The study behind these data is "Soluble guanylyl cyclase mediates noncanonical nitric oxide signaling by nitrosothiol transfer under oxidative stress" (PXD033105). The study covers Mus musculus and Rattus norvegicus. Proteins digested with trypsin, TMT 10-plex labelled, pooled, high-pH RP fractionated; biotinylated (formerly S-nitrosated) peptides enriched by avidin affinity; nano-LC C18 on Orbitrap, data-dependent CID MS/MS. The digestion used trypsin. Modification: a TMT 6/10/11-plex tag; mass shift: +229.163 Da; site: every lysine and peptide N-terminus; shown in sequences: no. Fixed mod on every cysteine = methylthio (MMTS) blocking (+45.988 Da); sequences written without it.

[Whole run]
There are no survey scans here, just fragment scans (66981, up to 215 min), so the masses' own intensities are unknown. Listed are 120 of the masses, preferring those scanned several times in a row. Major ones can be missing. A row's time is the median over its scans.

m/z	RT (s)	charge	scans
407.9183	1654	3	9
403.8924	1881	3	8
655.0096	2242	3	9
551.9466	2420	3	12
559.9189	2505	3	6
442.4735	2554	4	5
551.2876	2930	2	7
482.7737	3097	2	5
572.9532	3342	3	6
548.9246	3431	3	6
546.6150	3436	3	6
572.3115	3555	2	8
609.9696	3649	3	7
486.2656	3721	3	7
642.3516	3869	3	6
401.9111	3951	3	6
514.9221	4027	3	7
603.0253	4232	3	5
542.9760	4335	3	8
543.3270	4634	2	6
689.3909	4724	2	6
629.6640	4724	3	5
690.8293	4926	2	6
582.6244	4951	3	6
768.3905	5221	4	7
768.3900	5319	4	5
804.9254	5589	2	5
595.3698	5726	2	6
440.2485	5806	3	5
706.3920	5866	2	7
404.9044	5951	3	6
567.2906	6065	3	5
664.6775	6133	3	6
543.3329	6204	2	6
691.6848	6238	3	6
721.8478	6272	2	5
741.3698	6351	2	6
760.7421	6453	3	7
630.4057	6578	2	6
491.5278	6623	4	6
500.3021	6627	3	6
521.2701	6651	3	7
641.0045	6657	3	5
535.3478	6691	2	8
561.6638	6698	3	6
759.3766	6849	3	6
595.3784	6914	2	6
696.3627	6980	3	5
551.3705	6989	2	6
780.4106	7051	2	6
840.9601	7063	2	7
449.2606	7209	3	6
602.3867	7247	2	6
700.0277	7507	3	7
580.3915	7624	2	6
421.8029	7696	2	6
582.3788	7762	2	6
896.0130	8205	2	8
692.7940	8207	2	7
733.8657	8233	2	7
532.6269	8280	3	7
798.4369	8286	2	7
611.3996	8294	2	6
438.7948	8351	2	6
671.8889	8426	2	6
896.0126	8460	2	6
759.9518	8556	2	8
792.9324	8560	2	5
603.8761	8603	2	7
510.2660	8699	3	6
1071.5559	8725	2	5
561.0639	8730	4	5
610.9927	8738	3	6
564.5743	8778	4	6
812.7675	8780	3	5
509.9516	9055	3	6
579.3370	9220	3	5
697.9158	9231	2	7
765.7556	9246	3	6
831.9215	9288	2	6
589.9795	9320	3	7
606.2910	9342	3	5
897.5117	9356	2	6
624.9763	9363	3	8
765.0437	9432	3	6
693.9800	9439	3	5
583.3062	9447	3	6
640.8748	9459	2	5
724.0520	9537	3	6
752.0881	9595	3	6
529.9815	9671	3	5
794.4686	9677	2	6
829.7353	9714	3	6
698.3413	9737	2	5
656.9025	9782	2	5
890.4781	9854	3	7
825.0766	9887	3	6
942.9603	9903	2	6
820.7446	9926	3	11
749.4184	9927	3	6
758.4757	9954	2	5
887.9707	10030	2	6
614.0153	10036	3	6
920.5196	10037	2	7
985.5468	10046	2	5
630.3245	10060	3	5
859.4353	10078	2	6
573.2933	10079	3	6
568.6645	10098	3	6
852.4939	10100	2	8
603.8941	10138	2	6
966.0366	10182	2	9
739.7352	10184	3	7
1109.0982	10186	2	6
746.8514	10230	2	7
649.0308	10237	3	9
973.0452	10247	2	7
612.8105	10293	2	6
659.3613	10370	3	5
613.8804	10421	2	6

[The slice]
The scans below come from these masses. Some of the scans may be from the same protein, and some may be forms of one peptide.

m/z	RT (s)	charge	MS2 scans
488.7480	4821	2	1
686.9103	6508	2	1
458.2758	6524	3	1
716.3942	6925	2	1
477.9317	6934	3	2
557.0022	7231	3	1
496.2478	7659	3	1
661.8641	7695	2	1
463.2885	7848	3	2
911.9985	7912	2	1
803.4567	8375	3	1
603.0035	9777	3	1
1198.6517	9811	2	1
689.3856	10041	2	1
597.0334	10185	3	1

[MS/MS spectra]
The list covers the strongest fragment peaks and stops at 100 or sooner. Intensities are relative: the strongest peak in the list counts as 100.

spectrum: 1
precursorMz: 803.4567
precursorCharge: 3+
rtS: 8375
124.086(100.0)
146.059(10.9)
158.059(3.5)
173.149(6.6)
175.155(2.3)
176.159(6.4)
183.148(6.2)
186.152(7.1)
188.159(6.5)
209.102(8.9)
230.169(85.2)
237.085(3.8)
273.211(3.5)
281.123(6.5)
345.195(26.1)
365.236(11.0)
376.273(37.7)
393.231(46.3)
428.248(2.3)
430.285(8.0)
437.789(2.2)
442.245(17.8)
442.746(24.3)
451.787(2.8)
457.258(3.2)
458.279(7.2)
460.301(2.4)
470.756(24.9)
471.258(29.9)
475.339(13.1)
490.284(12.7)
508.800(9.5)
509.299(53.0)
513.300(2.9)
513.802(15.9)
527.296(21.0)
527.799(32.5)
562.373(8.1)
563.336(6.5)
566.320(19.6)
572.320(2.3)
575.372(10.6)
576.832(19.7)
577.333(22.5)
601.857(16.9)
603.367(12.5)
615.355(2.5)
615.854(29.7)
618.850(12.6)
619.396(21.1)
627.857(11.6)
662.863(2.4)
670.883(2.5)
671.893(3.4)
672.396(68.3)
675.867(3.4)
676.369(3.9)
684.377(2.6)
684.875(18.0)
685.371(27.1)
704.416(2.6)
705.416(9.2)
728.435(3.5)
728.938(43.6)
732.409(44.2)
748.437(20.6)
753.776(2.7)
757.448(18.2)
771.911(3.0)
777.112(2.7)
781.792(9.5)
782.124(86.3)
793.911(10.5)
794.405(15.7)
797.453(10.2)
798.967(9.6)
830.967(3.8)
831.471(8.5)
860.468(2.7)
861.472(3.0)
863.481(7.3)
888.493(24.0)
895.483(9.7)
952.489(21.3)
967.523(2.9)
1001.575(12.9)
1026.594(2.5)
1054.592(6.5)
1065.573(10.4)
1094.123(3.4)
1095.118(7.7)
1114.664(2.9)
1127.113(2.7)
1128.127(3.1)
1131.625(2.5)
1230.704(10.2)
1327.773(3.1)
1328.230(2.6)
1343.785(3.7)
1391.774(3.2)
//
Ion assignments:
m/z 230.169: cleaved tag
m/z 345.195: b1
m/z 376.273: y1
m/z 430.285: a2
m/z 451.787: b4(2+)
m/z 458.279: b2
m/z 475.339: y2
m/z 509.299: b5(2+)
m/z 562.373: y3
m/z 566.320: b6(2+)
m/z 615.854: b7(2+)
m/z 619.396: y4
m/z 672.396: b8(2+)
m/z 728.938: b9(2+)
m/z 748.437: y5
m/z 757.448: b10(2+)
m/z 782.124: precursor-CH4SO(3+)
m/z 797.453: precursor-H2O(3+)
m/z 830.967: b11(2+)
m/z 831.471: y6-CH4SO
m/z 888.493: y7-CH4SO
m/z 952.489: y7
m/z 1001.575: y8-CH4SO
m/z 1065.573: y8
m/z 1114.664: y9-CH4SO
m/z 1131.625: b6
m/z 1230.704: b7
m/z 1327.773: y11-CH4SO
m/z 1343.785: b8
m/z 1391.774: y11
Likeliest peptide: DIKSDNVLLGM(ox)EGSVK (prob. 99%)

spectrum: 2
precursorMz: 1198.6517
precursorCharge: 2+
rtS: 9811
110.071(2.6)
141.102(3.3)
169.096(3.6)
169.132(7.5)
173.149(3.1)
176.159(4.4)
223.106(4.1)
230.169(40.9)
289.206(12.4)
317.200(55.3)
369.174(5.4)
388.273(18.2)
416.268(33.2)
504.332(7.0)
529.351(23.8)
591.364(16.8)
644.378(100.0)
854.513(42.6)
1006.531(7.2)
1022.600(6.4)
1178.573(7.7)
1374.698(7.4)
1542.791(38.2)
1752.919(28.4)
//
Ion assignments:
m/z 141.102: PA-CO internal
m/z 169.096: PA internal
m/z 230.169: cleaved tag
m/z 289.206: a1
m/z 317.200: b1
m/z 369.174: PVGD internal
m/z 388.273: a2
m/z 416.268: b2
m/z 504.332: y3
m/z 529.351: b3
m/z 591.364: y4
m/z 644.378: b4
m/z 854.513: b6
m/z 1006.531: y8
m/z 1022.600: b8
m/z 1178.573: y10
m/z 1374.698: y12
m/z 1542.791: y14
m/z 1752.919: y16
Likeliest peptide: SVIDPIPAPVGDSNVDSGAK (prob. 99%)

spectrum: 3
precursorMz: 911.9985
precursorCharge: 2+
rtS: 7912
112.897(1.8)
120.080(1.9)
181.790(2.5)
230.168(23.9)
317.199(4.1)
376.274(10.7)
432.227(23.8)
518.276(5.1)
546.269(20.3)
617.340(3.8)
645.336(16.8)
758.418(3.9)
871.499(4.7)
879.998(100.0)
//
Against scan 1, this peptide measures about 585.37 Da lighter. Recurring here: scan 1's y1. Shifted by that mass: that scan's b6 to 546.269 (b3 here), b7 to 645.336 (b4 here), b8 to 758.418 (b5 here).
Ion assignments:
m/z 230.168: cleaved tag
m/z 317.199: b1
m/z 376.274: y1
m/z 432.227: b2
m/z 518.276: a3
m/z 546.269: b3
m/z 617.340: a4
m/z 645.336: b4
m/z 758.418: b5
m/z 871.499: b6
m/z 879.998: precursor-CH4SO(2+)
Likeliest peptide: SDNVLLGM(ox)EGSVK (prob. 99%)

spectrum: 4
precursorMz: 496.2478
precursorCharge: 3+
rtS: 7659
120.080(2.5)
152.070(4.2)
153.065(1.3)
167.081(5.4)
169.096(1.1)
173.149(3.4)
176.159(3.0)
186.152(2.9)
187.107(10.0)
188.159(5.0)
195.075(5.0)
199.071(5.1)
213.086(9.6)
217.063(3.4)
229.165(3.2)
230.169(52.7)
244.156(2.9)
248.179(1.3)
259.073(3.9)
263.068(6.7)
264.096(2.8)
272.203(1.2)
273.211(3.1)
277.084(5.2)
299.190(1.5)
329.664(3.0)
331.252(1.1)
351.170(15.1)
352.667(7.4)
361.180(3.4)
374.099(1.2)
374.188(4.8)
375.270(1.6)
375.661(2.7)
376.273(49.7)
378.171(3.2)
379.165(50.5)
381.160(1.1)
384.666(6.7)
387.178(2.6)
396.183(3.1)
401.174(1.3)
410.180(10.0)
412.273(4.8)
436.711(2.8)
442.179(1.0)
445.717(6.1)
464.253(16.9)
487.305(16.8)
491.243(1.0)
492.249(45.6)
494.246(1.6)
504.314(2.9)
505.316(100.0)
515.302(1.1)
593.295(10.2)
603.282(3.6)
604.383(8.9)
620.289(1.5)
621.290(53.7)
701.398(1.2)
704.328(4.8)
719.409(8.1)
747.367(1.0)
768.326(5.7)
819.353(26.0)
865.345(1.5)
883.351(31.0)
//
Ion assignments:
m/z 230.169: cleaved tag
m/z 244.156: y2-H2O(2+)
m/z 259.073: EM(ox)-H2O internal
m/z 263.068: M(ox)D internal
m/z 277.084: EM(ox) internal
m/z 351.170: a1
m/z 376.273: y1
m/z 379.165: b1
m/z 464.253: a2
m/z 487.305: y2-H2O
m/z 492.249: b2
m/z 505.316: y2
m/z 593.295: a3
m/z 603.282: b3-H2O
m/z 604.383: y3
m/z 621.290: b3
m/z 701.398: y4-H2O
m/z 704.328: b4-CH4SO
m/z 719.409: y4
m/z 768.326: b4
m/z 819.353: b5-CH4SO
m/z 865.345: b5-H2O
m/z 883.351: b5
Likeliest peptide: CLEM(ox)DVEK (prob. 99%)

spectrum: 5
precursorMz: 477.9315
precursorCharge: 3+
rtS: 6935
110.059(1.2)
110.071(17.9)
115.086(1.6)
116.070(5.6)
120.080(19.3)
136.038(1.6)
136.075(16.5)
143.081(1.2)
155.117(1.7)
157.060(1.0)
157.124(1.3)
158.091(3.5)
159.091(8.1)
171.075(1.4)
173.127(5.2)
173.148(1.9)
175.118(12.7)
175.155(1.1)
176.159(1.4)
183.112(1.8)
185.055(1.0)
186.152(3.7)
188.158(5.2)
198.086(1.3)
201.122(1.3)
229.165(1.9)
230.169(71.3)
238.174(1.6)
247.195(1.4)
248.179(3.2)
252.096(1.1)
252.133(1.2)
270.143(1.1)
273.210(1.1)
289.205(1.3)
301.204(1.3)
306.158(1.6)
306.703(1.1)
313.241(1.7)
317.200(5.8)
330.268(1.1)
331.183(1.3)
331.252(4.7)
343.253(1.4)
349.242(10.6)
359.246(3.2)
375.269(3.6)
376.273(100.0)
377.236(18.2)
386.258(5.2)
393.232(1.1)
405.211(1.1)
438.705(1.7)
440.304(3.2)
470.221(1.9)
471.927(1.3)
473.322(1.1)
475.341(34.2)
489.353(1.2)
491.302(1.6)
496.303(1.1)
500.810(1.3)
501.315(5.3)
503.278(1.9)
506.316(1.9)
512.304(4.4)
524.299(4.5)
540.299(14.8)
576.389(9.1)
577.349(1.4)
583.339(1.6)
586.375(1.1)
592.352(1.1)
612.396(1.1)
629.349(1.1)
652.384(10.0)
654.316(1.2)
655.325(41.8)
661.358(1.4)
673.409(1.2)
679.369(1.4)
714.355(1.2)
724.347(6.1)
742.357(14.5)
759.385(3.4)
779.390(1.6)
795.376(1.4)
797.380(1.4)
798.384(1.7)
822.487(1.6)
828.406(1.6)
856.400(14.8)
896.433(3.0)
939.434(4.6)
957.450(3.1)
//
Ion assignments:
m/z 120.080: imm(F)
m/z 136.075: imm(Y)
m/z 173.127: TV-CO internal
m/z 183.112: TV-H2O internal
m/z 201.122: TV internal
m/z 230.169: cleaved tag
m/z 238.174: y2(2+)
m/z 349.242: a1
m/z 359.246: y1-NH3
m/z 376.273: y1
m/z 377.236: b1
m/z 471.927: precursor-H2O(3+)
m/z 475.341: y2
m/z 512.304: a2
m/z 540.299: b2
m/z 576.389: y3
m/z 655.325: b3
m/z 673.409: y4-NH3
m/z 724.347: b4-H2O
m/z 742.357: b4
m/z 828.406: a5
m/z 856.400: b5
m/z 939.434: b6-H2O
m/z 957.450: b6
Likeliest peptide: FYDSNTVK (prob. 99%)

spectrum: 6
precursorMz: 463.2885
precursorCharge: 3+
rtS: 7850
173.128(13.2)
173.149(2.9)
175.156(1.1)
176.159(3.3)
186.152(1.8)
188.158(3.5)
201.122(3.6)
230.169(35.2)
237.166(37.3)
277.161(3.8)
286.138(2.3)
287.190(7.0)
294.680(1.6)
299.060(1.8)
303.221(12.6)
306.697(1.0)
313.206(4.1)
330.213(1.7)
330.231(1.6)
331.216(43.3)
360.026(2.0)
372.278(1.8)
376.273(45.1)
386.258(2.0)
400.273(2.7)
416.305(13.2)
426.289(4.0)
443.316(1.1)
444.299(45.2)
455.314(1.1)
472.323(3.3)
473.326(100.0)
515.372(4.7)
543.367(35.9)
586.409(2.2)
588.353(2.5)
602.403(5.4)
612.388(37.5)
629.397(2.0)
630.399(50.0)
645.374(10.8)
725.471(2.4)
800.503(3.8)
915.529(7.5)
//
Ion assignments:
m/z 173.128: SI-CO internal
m/z 201.122: SI internal
m/z 230.169: cleaved tag
m/z 237.166: y2(2+)
m/z 286.138: IGD internal
m/z 294.680: y3(2+)
m/z 303.221: a1
m/z 331.216: b1
m/z 376.273: y1
m/z 416.305: a2
m/z 426.289: b2-H2O
m/z 444.299: b2
m/z 455.314: y2-H2O
m/z 473.326: y2
m/z 515.372: a3
m/z 543.367: b3
m/z 588.353: y3
m/z 602.403: a4
m/z 612.388: b4-H2O
m/z 630.399: b4
m/z 645.374: y4
m/z 725.471: b5-H2O
m/z 800.503: b6
m/z 915.529: b7
Likeliest peptide: TIVSIGDPK (prob. 99%)

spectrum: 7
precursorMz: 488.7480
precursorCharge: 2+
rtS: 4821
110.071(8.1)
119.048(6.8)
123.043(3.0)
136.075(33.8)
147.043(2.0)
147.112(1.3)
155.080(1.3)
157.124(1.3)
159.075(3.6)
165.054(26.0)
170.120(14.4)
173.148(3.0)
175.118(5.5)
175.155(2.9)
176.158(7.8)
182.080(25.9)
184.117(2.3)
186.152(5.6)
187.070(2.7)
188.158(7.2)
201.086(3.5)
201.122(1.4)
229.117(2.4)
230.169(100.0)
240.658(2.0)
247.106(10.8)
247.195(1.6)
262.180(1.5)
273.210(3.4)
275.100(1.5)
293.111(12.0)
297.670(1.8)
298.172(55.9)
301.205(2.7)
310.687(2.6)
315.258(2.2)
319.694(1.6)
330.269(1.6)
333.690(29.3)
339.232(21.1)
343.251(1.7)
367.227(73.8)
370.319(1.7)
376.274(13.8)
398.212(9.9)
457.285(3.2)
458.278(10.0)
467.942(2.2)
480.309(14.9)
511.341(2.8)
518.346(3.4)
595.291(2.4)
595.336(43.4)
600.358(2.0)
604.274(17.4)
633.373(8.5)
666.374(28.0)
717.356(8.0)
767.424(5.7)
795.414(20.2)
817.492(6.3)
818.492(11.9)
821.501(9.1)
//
Ion assignments: none
Likeliest peptide: none found

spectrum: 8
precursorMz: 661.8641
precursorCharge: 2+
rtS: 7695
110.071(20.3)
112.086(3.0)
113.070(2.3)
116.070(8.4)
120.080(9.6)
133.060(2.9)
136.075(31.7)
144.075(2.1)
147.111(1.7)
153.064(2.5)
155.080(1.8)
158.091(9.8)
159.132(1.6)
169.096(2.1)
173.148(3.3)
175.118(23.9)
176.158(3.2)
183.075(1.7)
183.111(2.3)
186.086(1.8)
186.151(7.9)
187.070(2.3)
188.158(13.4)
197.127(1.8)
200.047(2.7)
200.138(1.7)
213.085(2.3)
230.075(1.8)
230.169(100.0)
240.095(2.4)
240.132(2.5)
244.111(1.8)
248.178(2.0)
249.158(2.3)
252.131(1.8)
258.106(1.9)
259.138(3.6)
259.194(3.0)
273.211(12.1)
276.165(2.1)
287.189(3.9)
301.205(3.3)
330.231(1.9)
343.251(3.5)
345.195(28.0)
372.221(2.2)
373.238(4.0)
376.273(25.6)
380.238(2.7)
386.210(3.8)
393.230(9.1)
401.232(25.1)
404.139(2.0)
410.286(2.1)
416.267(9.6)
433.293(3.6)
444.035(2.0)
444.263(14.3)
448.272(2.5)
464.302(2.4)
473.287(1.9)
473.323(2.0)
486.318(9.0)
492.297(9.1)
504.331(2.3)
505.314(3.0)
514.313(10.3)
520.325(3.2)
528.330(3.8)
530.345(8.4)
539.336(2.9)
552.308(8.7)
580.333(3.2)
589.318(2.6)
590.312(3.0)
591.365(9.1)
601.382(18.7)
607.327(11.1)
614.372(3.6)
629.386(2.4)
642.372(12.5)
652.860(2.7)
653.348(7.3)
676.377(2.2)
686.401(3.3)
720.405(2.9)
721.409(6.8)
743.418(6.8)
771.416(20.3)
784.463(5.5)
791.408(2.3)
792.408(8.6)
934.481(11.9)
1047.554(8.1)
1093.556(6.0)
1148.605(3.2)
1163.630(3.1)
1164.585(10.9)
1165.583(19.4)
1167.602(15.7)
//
Ion assignments:
m/z 112.086: imm(R-NH3)
m/z 136.075: imm(Y)
m/z 158.091: y1-NH3
m/z 175.118: y1
m/z 230.169: cleaved tag
m/z 259.138: y2-NH3
m/z 259.194: a1
m/z 276.165: y2
m/z 287.189: b1
m/z 372.221: y3-NH3
m/z 373.238: a2
m/z 401.232: b2
m/z 486.318: a3
m/z 514.313: b3
m/z 552.308: y4
m/z 642.372: b4
m/z 652.860: precursor-H2O(2+)
m/z 653.348: precursor-NH3(2+)
m/z 743.418: a5
m/z 771.416: b5
m/z 791.408: y6-H2O
m/z 934.481: b6
m/z 1047.554: b7
m/z 1148.605: b8
Likeliest peptide: GNLQEYLTR (prob. 99%)

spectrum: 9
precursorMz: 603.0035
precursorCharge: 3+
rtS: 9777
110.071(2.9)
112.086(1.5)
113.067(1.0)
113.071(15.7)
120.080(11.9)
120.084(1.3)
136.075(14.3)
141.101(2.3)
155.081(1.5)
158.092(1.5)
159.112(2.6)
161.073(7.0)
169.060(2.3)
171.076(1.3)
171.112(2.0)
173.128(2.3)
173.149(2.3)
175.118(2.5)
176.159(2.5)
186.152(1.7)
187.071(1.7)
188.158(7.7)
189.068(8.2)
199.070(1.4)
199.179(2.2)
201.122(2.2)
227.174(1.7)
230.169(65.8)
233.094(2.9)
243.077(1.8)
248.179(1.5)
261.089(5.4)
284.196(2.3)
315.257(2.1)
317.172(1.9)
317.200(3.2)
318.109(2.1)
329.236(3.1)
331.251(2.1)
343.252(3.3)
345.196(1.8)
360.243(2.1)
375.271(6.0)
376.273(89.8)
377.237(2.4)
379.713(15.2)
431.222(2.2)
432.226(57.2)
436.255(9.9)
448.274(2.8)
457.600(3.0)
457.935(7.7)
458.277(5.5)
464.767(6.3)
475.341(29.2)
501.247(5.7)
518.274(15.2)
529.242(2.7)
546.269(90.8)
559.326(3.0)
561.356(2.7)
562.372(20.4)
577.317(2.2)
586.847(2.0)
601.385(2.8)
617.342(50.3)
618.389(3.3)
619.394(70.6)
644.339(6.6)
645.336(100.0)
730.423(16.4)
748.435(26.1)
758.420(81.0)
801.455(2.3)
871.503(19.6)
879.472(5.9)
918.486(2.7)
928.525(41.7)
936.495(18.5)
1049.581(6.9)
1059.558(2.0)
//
Relative to scan 3, this peptide measures about 15.99 Da lighter. The peaks in common include scan 3's b1, b2, b3, b4, b5, b6 and y1.
Ion assignments:
m/z 161.073: GM-CO internal
m/z 169.060: EG-H2O internal
m/z 171.112: LG internal
m/z 187.071: EG internal
m/z 189.068: GM internal
m/z 199.179: LL-CO internal
m/z 227.174: LL internal
m/z 230.169: cleaved tag
m/z 233.094: ME-CO internal
m/z 243.077: ME-H2O internal
m/z 261.089: ME internal
m/z 284.196: LLG internal
m/z 317.200: b1
m/z 318.109: GME internal
m/z 376.273: y1
m/z 432.226: b2
m/z 475.341: y2
m/z 518.274: a3
m/z 529.242: b3-NH3
m/z 546.269: b3
m/z 562.372: y3
m/z 601.385: y4-H2O
m/z 617.342: a4
m/z 619.394: y4
m/z 645.336: b4
m/z 730.423: y5-H2O
m/z 748.435: y5
m/z 758.420: b5
m/z 871.503: b6
m/z 879.472: y6
m/z 918.486: y7-H2O
m/z 928.525: b7
m/z 936.495: y7
m/z 1049.581: y8
m/z 1059.558: b8
Likeliest peptide: SDNVLLGMEGSVK (prob. 99%)

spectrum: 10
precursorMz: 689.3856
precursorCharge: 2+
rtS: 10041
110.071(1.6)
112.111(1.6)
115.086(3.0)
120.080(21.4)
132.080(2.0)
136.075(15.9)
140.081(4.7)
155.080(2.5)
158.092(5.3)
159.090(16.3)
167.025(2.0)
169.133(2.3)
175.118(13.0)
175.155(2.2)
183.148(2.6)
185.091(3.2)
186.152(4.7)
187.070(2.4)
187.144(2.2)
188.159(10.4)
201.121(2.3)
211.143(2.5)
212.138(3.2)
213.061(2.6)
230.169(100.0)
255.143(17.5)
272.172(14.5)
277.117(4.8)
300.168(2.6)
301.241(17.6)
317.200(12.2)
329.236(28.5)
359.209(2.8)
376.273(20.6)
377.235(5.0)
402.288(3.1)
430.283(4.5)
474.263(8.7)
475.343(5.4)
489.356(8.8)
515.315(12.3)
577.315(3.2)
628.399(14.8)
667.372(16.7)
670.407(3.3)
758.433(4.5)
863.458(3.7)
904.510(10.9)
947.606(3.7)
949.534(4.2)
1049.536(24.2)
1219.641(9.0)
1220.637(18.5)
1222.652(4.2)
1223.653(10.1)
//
Ion assignments:
m/z 120.080: imm(F)
m/z 158.092: y1-NH3
m/z 159.090: imm(W)
m/z 175.118: y1
m/z 230.169: cleaved tag
m/z 255.143: y2-NH3
m/z 272.172: y2
m/z 301.241: a1
m/z 329.236: b1
m/z 474.263: y4
m/z 515.315: b2
m/z 628.399: b3
m/z 863.458: y7
m/z 904.510: b5
m/z 1049.536: y8
Likeliest peptide: VWLFETTPR (prob. 99%)

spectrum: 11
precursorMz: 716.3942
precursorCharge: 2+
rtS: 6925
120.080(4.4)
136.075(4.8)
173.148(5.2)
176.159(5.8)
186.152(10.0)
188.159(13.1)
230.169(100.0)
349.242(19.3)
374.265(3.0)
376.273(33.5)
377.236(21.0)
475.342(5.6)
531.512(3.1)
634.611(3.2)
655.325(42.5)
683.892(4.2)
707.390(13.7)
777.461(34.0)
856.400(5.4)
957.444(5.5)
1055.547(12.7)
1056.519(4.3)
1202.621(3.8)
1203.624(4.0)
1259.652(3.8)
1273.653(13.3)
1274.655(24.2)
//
Same neutral mass as scan 5, in a different charge state and at about the same time. Recurring here: scan 5's b1, b3, b5, b6, y1 and y2.
Ion assignments:
m/z 120.080: imm(F)
m/z 136.075: imm(Y)
m/z 230.169: cleaved tag
m/z 349.242: a1
m/z 376.273: y1
m/z 377.236: b1
m/z 475.342: y2
m/z 655.325: b3
m/z 707.390: precursor-H2O(2+)
m/z 777.461: y5
m/z 856.400: b5
m/z 957.444: b6
m/z 1055.547: y7
m/z 1056.519: b7
Likeliest peptide: FYDSNTVK (prob. 99%)

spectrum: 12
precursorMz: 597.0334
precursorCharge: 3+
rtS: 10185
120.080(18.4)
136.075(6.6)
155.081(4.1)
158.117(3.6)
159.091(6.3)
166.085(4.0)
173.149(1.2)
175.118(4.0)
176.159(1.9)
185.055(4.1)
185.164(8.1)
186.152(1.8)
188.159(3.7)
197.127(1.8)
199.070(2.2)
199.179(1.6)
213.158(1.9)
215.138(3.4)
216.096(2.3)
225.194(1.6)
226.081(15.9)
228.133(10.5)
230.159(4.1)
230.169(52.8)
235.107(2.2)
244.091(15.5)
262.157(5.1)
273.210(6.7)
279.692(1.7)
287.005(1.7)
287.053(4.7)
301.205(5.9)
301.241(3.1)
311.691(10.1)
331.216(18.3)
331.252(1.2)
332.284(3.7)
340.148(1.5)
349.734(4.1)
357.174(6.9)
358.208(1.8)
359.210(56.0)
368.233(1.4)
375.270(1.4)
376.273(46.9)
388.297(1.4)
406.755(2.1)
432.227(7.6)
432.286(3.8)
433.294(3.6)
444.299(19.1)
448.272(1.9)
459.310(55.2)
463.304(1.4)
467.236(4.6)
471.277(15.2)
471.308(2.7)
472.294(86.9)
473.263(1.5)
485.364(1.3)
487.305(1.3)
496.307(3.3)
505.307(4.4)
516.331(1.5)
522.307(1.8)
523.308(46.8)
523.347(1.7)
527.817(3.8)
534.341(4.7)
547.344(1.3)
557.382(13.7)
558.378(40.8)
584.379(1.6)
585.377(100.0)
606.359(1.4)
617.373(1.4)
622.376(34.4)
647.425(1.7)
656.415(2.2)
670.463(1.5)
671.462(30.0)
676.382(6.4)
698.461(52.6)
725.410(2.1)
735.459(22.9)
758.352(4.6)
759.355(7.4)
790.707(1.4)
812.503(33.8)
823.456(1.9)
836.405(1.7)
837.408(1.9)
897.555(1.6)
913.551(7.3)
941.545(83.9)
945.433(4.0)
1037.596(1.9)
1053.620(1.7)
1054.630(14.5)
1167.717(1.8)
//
Ion assignments:
m/z 185.164: LV-CO internal
m/z 213.158: LV internal
m/z 216.096: NE-CO internal
m/z 226.081: NE-H2O internal
m/z 228.133: IN internal
m/z 230.159: y2-CH4SO(2+)
m/z 230.169: cleaved tag
m/z 244.091: NE internal
m/z 262.157: y2(2+)
m/z 279.692: y3-CH4SO(2+)
m/z 311.691: y3(2+)
m/z 331.216: a1
m/z 357.174: INE internal
m/z 359.210: b1
m/z 368.233: y4(2+)
m/z 376.273: y1
m/z 444.299: a2
m/z 459.310: y2-CH4SO
m/z 472.294: b2
m/z 523.308: y2
m/z 557.382: a3
m/z 558.378: y3-CH4SO
m/z 585.377: b3
m/z 622.376: y3
m/z 670.463: a4
m/z 671.462: y4-CH4SO
m/z 698.461: b4
m/z 735.459: y4
m/z 812.503: b5
m/z 913.551: a6
m/z 941.545: b6
m/z 1037.596: b7-NH3
m/z 1054.630: b7
m/z 1167.717: b8
Likeliest peptide: ELIINEILVM(ox)K (prob. 99%)

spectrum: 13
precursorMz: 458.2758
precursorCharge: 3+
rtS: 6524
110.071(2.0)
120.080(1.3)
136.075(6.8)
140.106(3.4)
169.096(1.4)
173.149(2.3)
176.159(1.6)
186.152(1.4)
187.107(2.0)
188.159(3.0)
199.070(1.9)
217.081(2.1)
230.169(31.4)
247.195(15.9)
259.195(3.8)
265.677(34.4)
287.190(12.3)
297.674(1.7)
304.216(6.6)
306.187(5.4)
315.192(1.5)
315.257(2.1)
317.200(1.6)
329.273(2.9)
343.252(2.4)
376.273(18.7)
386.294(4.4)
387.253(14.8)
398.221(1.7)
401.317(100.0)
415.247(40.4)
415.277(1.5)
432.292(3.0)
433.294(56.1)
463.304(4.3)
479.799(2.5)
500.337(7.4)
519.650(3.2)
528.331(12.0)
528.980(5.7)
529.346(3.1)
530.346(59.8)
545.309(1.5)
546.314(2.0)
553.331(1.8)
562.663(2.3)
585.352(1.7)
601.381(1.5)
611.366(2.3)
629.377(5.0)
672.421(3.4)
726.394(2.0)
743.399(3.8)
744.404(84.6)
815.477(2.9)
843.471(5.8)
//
Ion assignments:
m/z 199.070: TD-H2O internal
m/z 217.081: TD internal
m/z 230.169: cleaved tag
m/z 259.195: a1
m/z 265.677: y3(2+)
m/z 287.190: b1
m/z 376.273: y1
m/z 387.253: a2
m/z 398.221: b2-NH3
m/z 415.247: b2
m/z 433.294: y2
m/z 500.337: a3
m/z 528.331: b3
m/z 530.346: y3
m/z 601.381: a4
m/z 611.366: b4-H2O
m/z 629.377: b4
m/z 726.394: b5-H2O
m/z 744.404: b5
m/z 815.477: a6
m/z 843.471: b6
Likeliest peptide: GQLTDVPGK (prob. 99%)

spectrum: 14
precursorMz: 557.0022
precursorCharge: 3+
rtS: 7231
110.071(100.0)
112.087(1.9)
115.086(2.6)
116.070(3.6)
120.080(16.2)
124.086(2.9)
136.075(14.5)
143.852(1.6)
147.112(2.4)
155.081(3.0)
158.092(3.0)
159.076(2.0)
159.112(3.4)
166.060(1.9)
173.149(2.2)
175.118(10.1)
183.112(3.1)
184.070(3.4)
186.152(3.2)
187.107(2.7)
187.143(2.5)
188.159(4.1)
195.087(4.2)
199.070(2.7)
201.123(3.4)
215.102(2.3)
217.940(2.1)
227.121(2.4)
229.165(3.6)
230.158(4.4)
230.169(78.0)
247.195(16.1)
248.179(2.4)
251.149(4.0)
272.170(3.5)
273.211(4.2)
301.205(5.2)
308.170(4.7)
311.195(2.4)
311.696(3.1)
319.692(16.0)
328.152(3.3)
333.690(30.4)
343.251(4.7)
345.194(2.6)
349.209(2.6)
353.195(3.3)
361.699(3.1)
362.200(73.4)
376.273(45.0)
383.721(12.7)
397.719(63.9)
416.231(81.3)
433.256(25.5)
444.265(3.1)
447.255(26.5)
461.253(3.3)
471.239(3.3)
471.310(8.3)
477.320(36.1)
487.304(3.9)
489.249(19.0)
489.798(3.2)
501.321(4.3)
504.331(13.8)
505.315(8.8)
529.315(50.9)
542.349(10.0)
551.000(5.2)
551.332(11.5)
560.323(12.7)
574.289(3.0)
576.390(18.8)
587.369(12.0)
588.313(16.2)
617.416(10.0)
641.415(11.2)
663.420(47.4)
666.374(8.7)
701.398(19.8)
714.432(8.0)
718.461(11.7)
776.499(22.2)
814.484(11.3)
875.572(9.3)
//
Ion assignments:
m/z 110.071: imm(H)
m/z 159.112: SV-CO internal
m/z 183.112: IS-H2O internal
m/z 187.107: SV internal
m/z 195.087: HG internal
m/z 201.123: IS internal
m/z 230.158: y2-H2O(2+)
m/z 230.169: cleaved tag
m/z 251.149: LH internal
m/z 273.211: a1
m/z 301.205: b1
m/z 308.170: LHG internal
m/z 333.690: b4(2+)
m/z 353.195: b5-H2O(2+)
m/z 362.200: b5(2+)
m/z 376.273: y1
m/z 397.719: b6(2+)
m/z 416.231: b2
m/z 447.255: b7(2+)
m/z 477.320: y2
m/z 501.321: a3
m/z 529.315: b3
m/z 551.000: precursor-H2O(3+)
m/z 551.332: precursor-NH3(3+)
m/z 576.390: y3
m/z 663.420: y4
m/z 666.374: b4
m/z 776.499: y5
m/z 875.572: y6
Likeliest peptide: ADLHGAVISVTK (prob. 99%)

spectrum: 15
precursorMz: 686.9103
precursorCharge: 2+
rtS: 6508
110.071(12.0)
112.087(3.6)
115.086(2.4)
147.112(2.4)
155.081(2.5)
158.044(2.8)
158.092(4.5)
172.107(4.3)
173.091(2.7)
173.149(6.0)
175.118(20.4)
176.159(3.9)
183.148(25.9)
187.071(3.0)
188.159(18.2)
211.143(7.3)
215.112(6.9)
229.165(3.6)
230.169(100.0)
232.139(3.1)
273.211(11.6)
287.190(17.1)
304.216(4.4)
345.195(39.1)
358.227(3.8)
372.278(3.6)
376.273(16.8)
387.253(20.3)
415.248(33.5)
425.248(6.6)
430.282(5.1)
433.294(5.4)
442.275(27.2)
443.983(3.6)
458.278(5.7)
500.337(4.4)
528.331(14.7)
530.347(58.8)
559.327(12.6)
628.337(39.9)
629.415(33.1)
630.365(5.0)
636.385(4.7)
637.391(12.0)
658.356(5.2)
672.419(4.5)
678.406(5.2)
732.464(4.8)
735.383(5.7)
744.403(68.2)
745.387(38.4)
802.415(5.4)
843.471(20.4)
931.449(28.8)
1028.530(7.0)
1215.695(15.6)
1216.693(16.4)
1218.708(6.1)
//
The same neutral mass as scan 13, in a different charge state and at about the same time. The peaks in common include scan 13's b1, b2, b3, b5, b6, y1, y2 and y3.
Ion assignments:
m/z 230.169: cleaved tag
m/z 287.190: b1
m/z 376.273: y1
m/z 387.253: a2
m/z 415.248: b2
m/z 433.294: y2
m/z 500.337: a3
m/z 528.331: b3
m/z 530.347: y3
m/z 629.415: y4
m/z 744.403: b5
m/z 843.471: b6
Likeliest peptide: GQLTDVPGK (prob. 99%)

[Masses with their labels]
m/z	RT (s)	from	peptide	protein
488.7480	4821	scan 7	unknown	-
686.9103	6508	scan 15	GQLTDVPGK	Lpcat3
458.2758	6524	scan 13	GQLTDVPGK	Lpcat3
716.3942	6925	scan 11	FYDSNTVK	Pak2
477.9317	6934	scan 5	FYDSNTVK	Pak2
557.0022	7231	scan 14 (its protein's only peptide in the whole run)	ADLHGAVISVTK	Pop4 (rests on one peptide)
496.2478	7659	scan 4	CLEM(ox)DVEK	Pak2 (or a close relative)
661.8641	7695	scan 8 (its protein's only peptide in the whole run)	GNLQEYLTR	Tgfbr2 (rests on one peptide)
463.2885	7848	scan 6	TIVSIGDPK	Pak2
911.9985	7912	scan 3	SDNVLLGM(ox)EGSVK	Pak2
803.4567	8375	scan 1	DIKSDNVLLGM(ox)EGSVK	Pak2
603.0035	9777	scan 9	SDNVLLGMEGSVK	Pak2
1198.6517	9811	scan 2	SVIDPIPAPVGDSNVDSGAK	Pak2
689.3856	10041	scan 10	VWLFETTPR	Lpcat3
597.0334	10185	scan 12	ELIINEILVM(ox)K	Pak2

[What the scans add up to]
- Scans 1, 2, 3, 4, 5, 6, 9, 11 and 12: 7 peptides of Serine/threonine-protein kinase PAK 2 (Pak2, Q64303, Rattus norvegicus). These scans cover residues 129-136, 197-216, 238-246, 289-299, 368-383 and 480-487 of its 524 residues. 1 of the peptides could also come from a close relative.
- Scans 10, 13 and 15: 2 peptides of Lysophospholipid acyltransferase 5 (Lpcat3, Q5FVN0, Rattus norvegicus). These scans cover residues 214-222 and 321-329 of its 487 residues.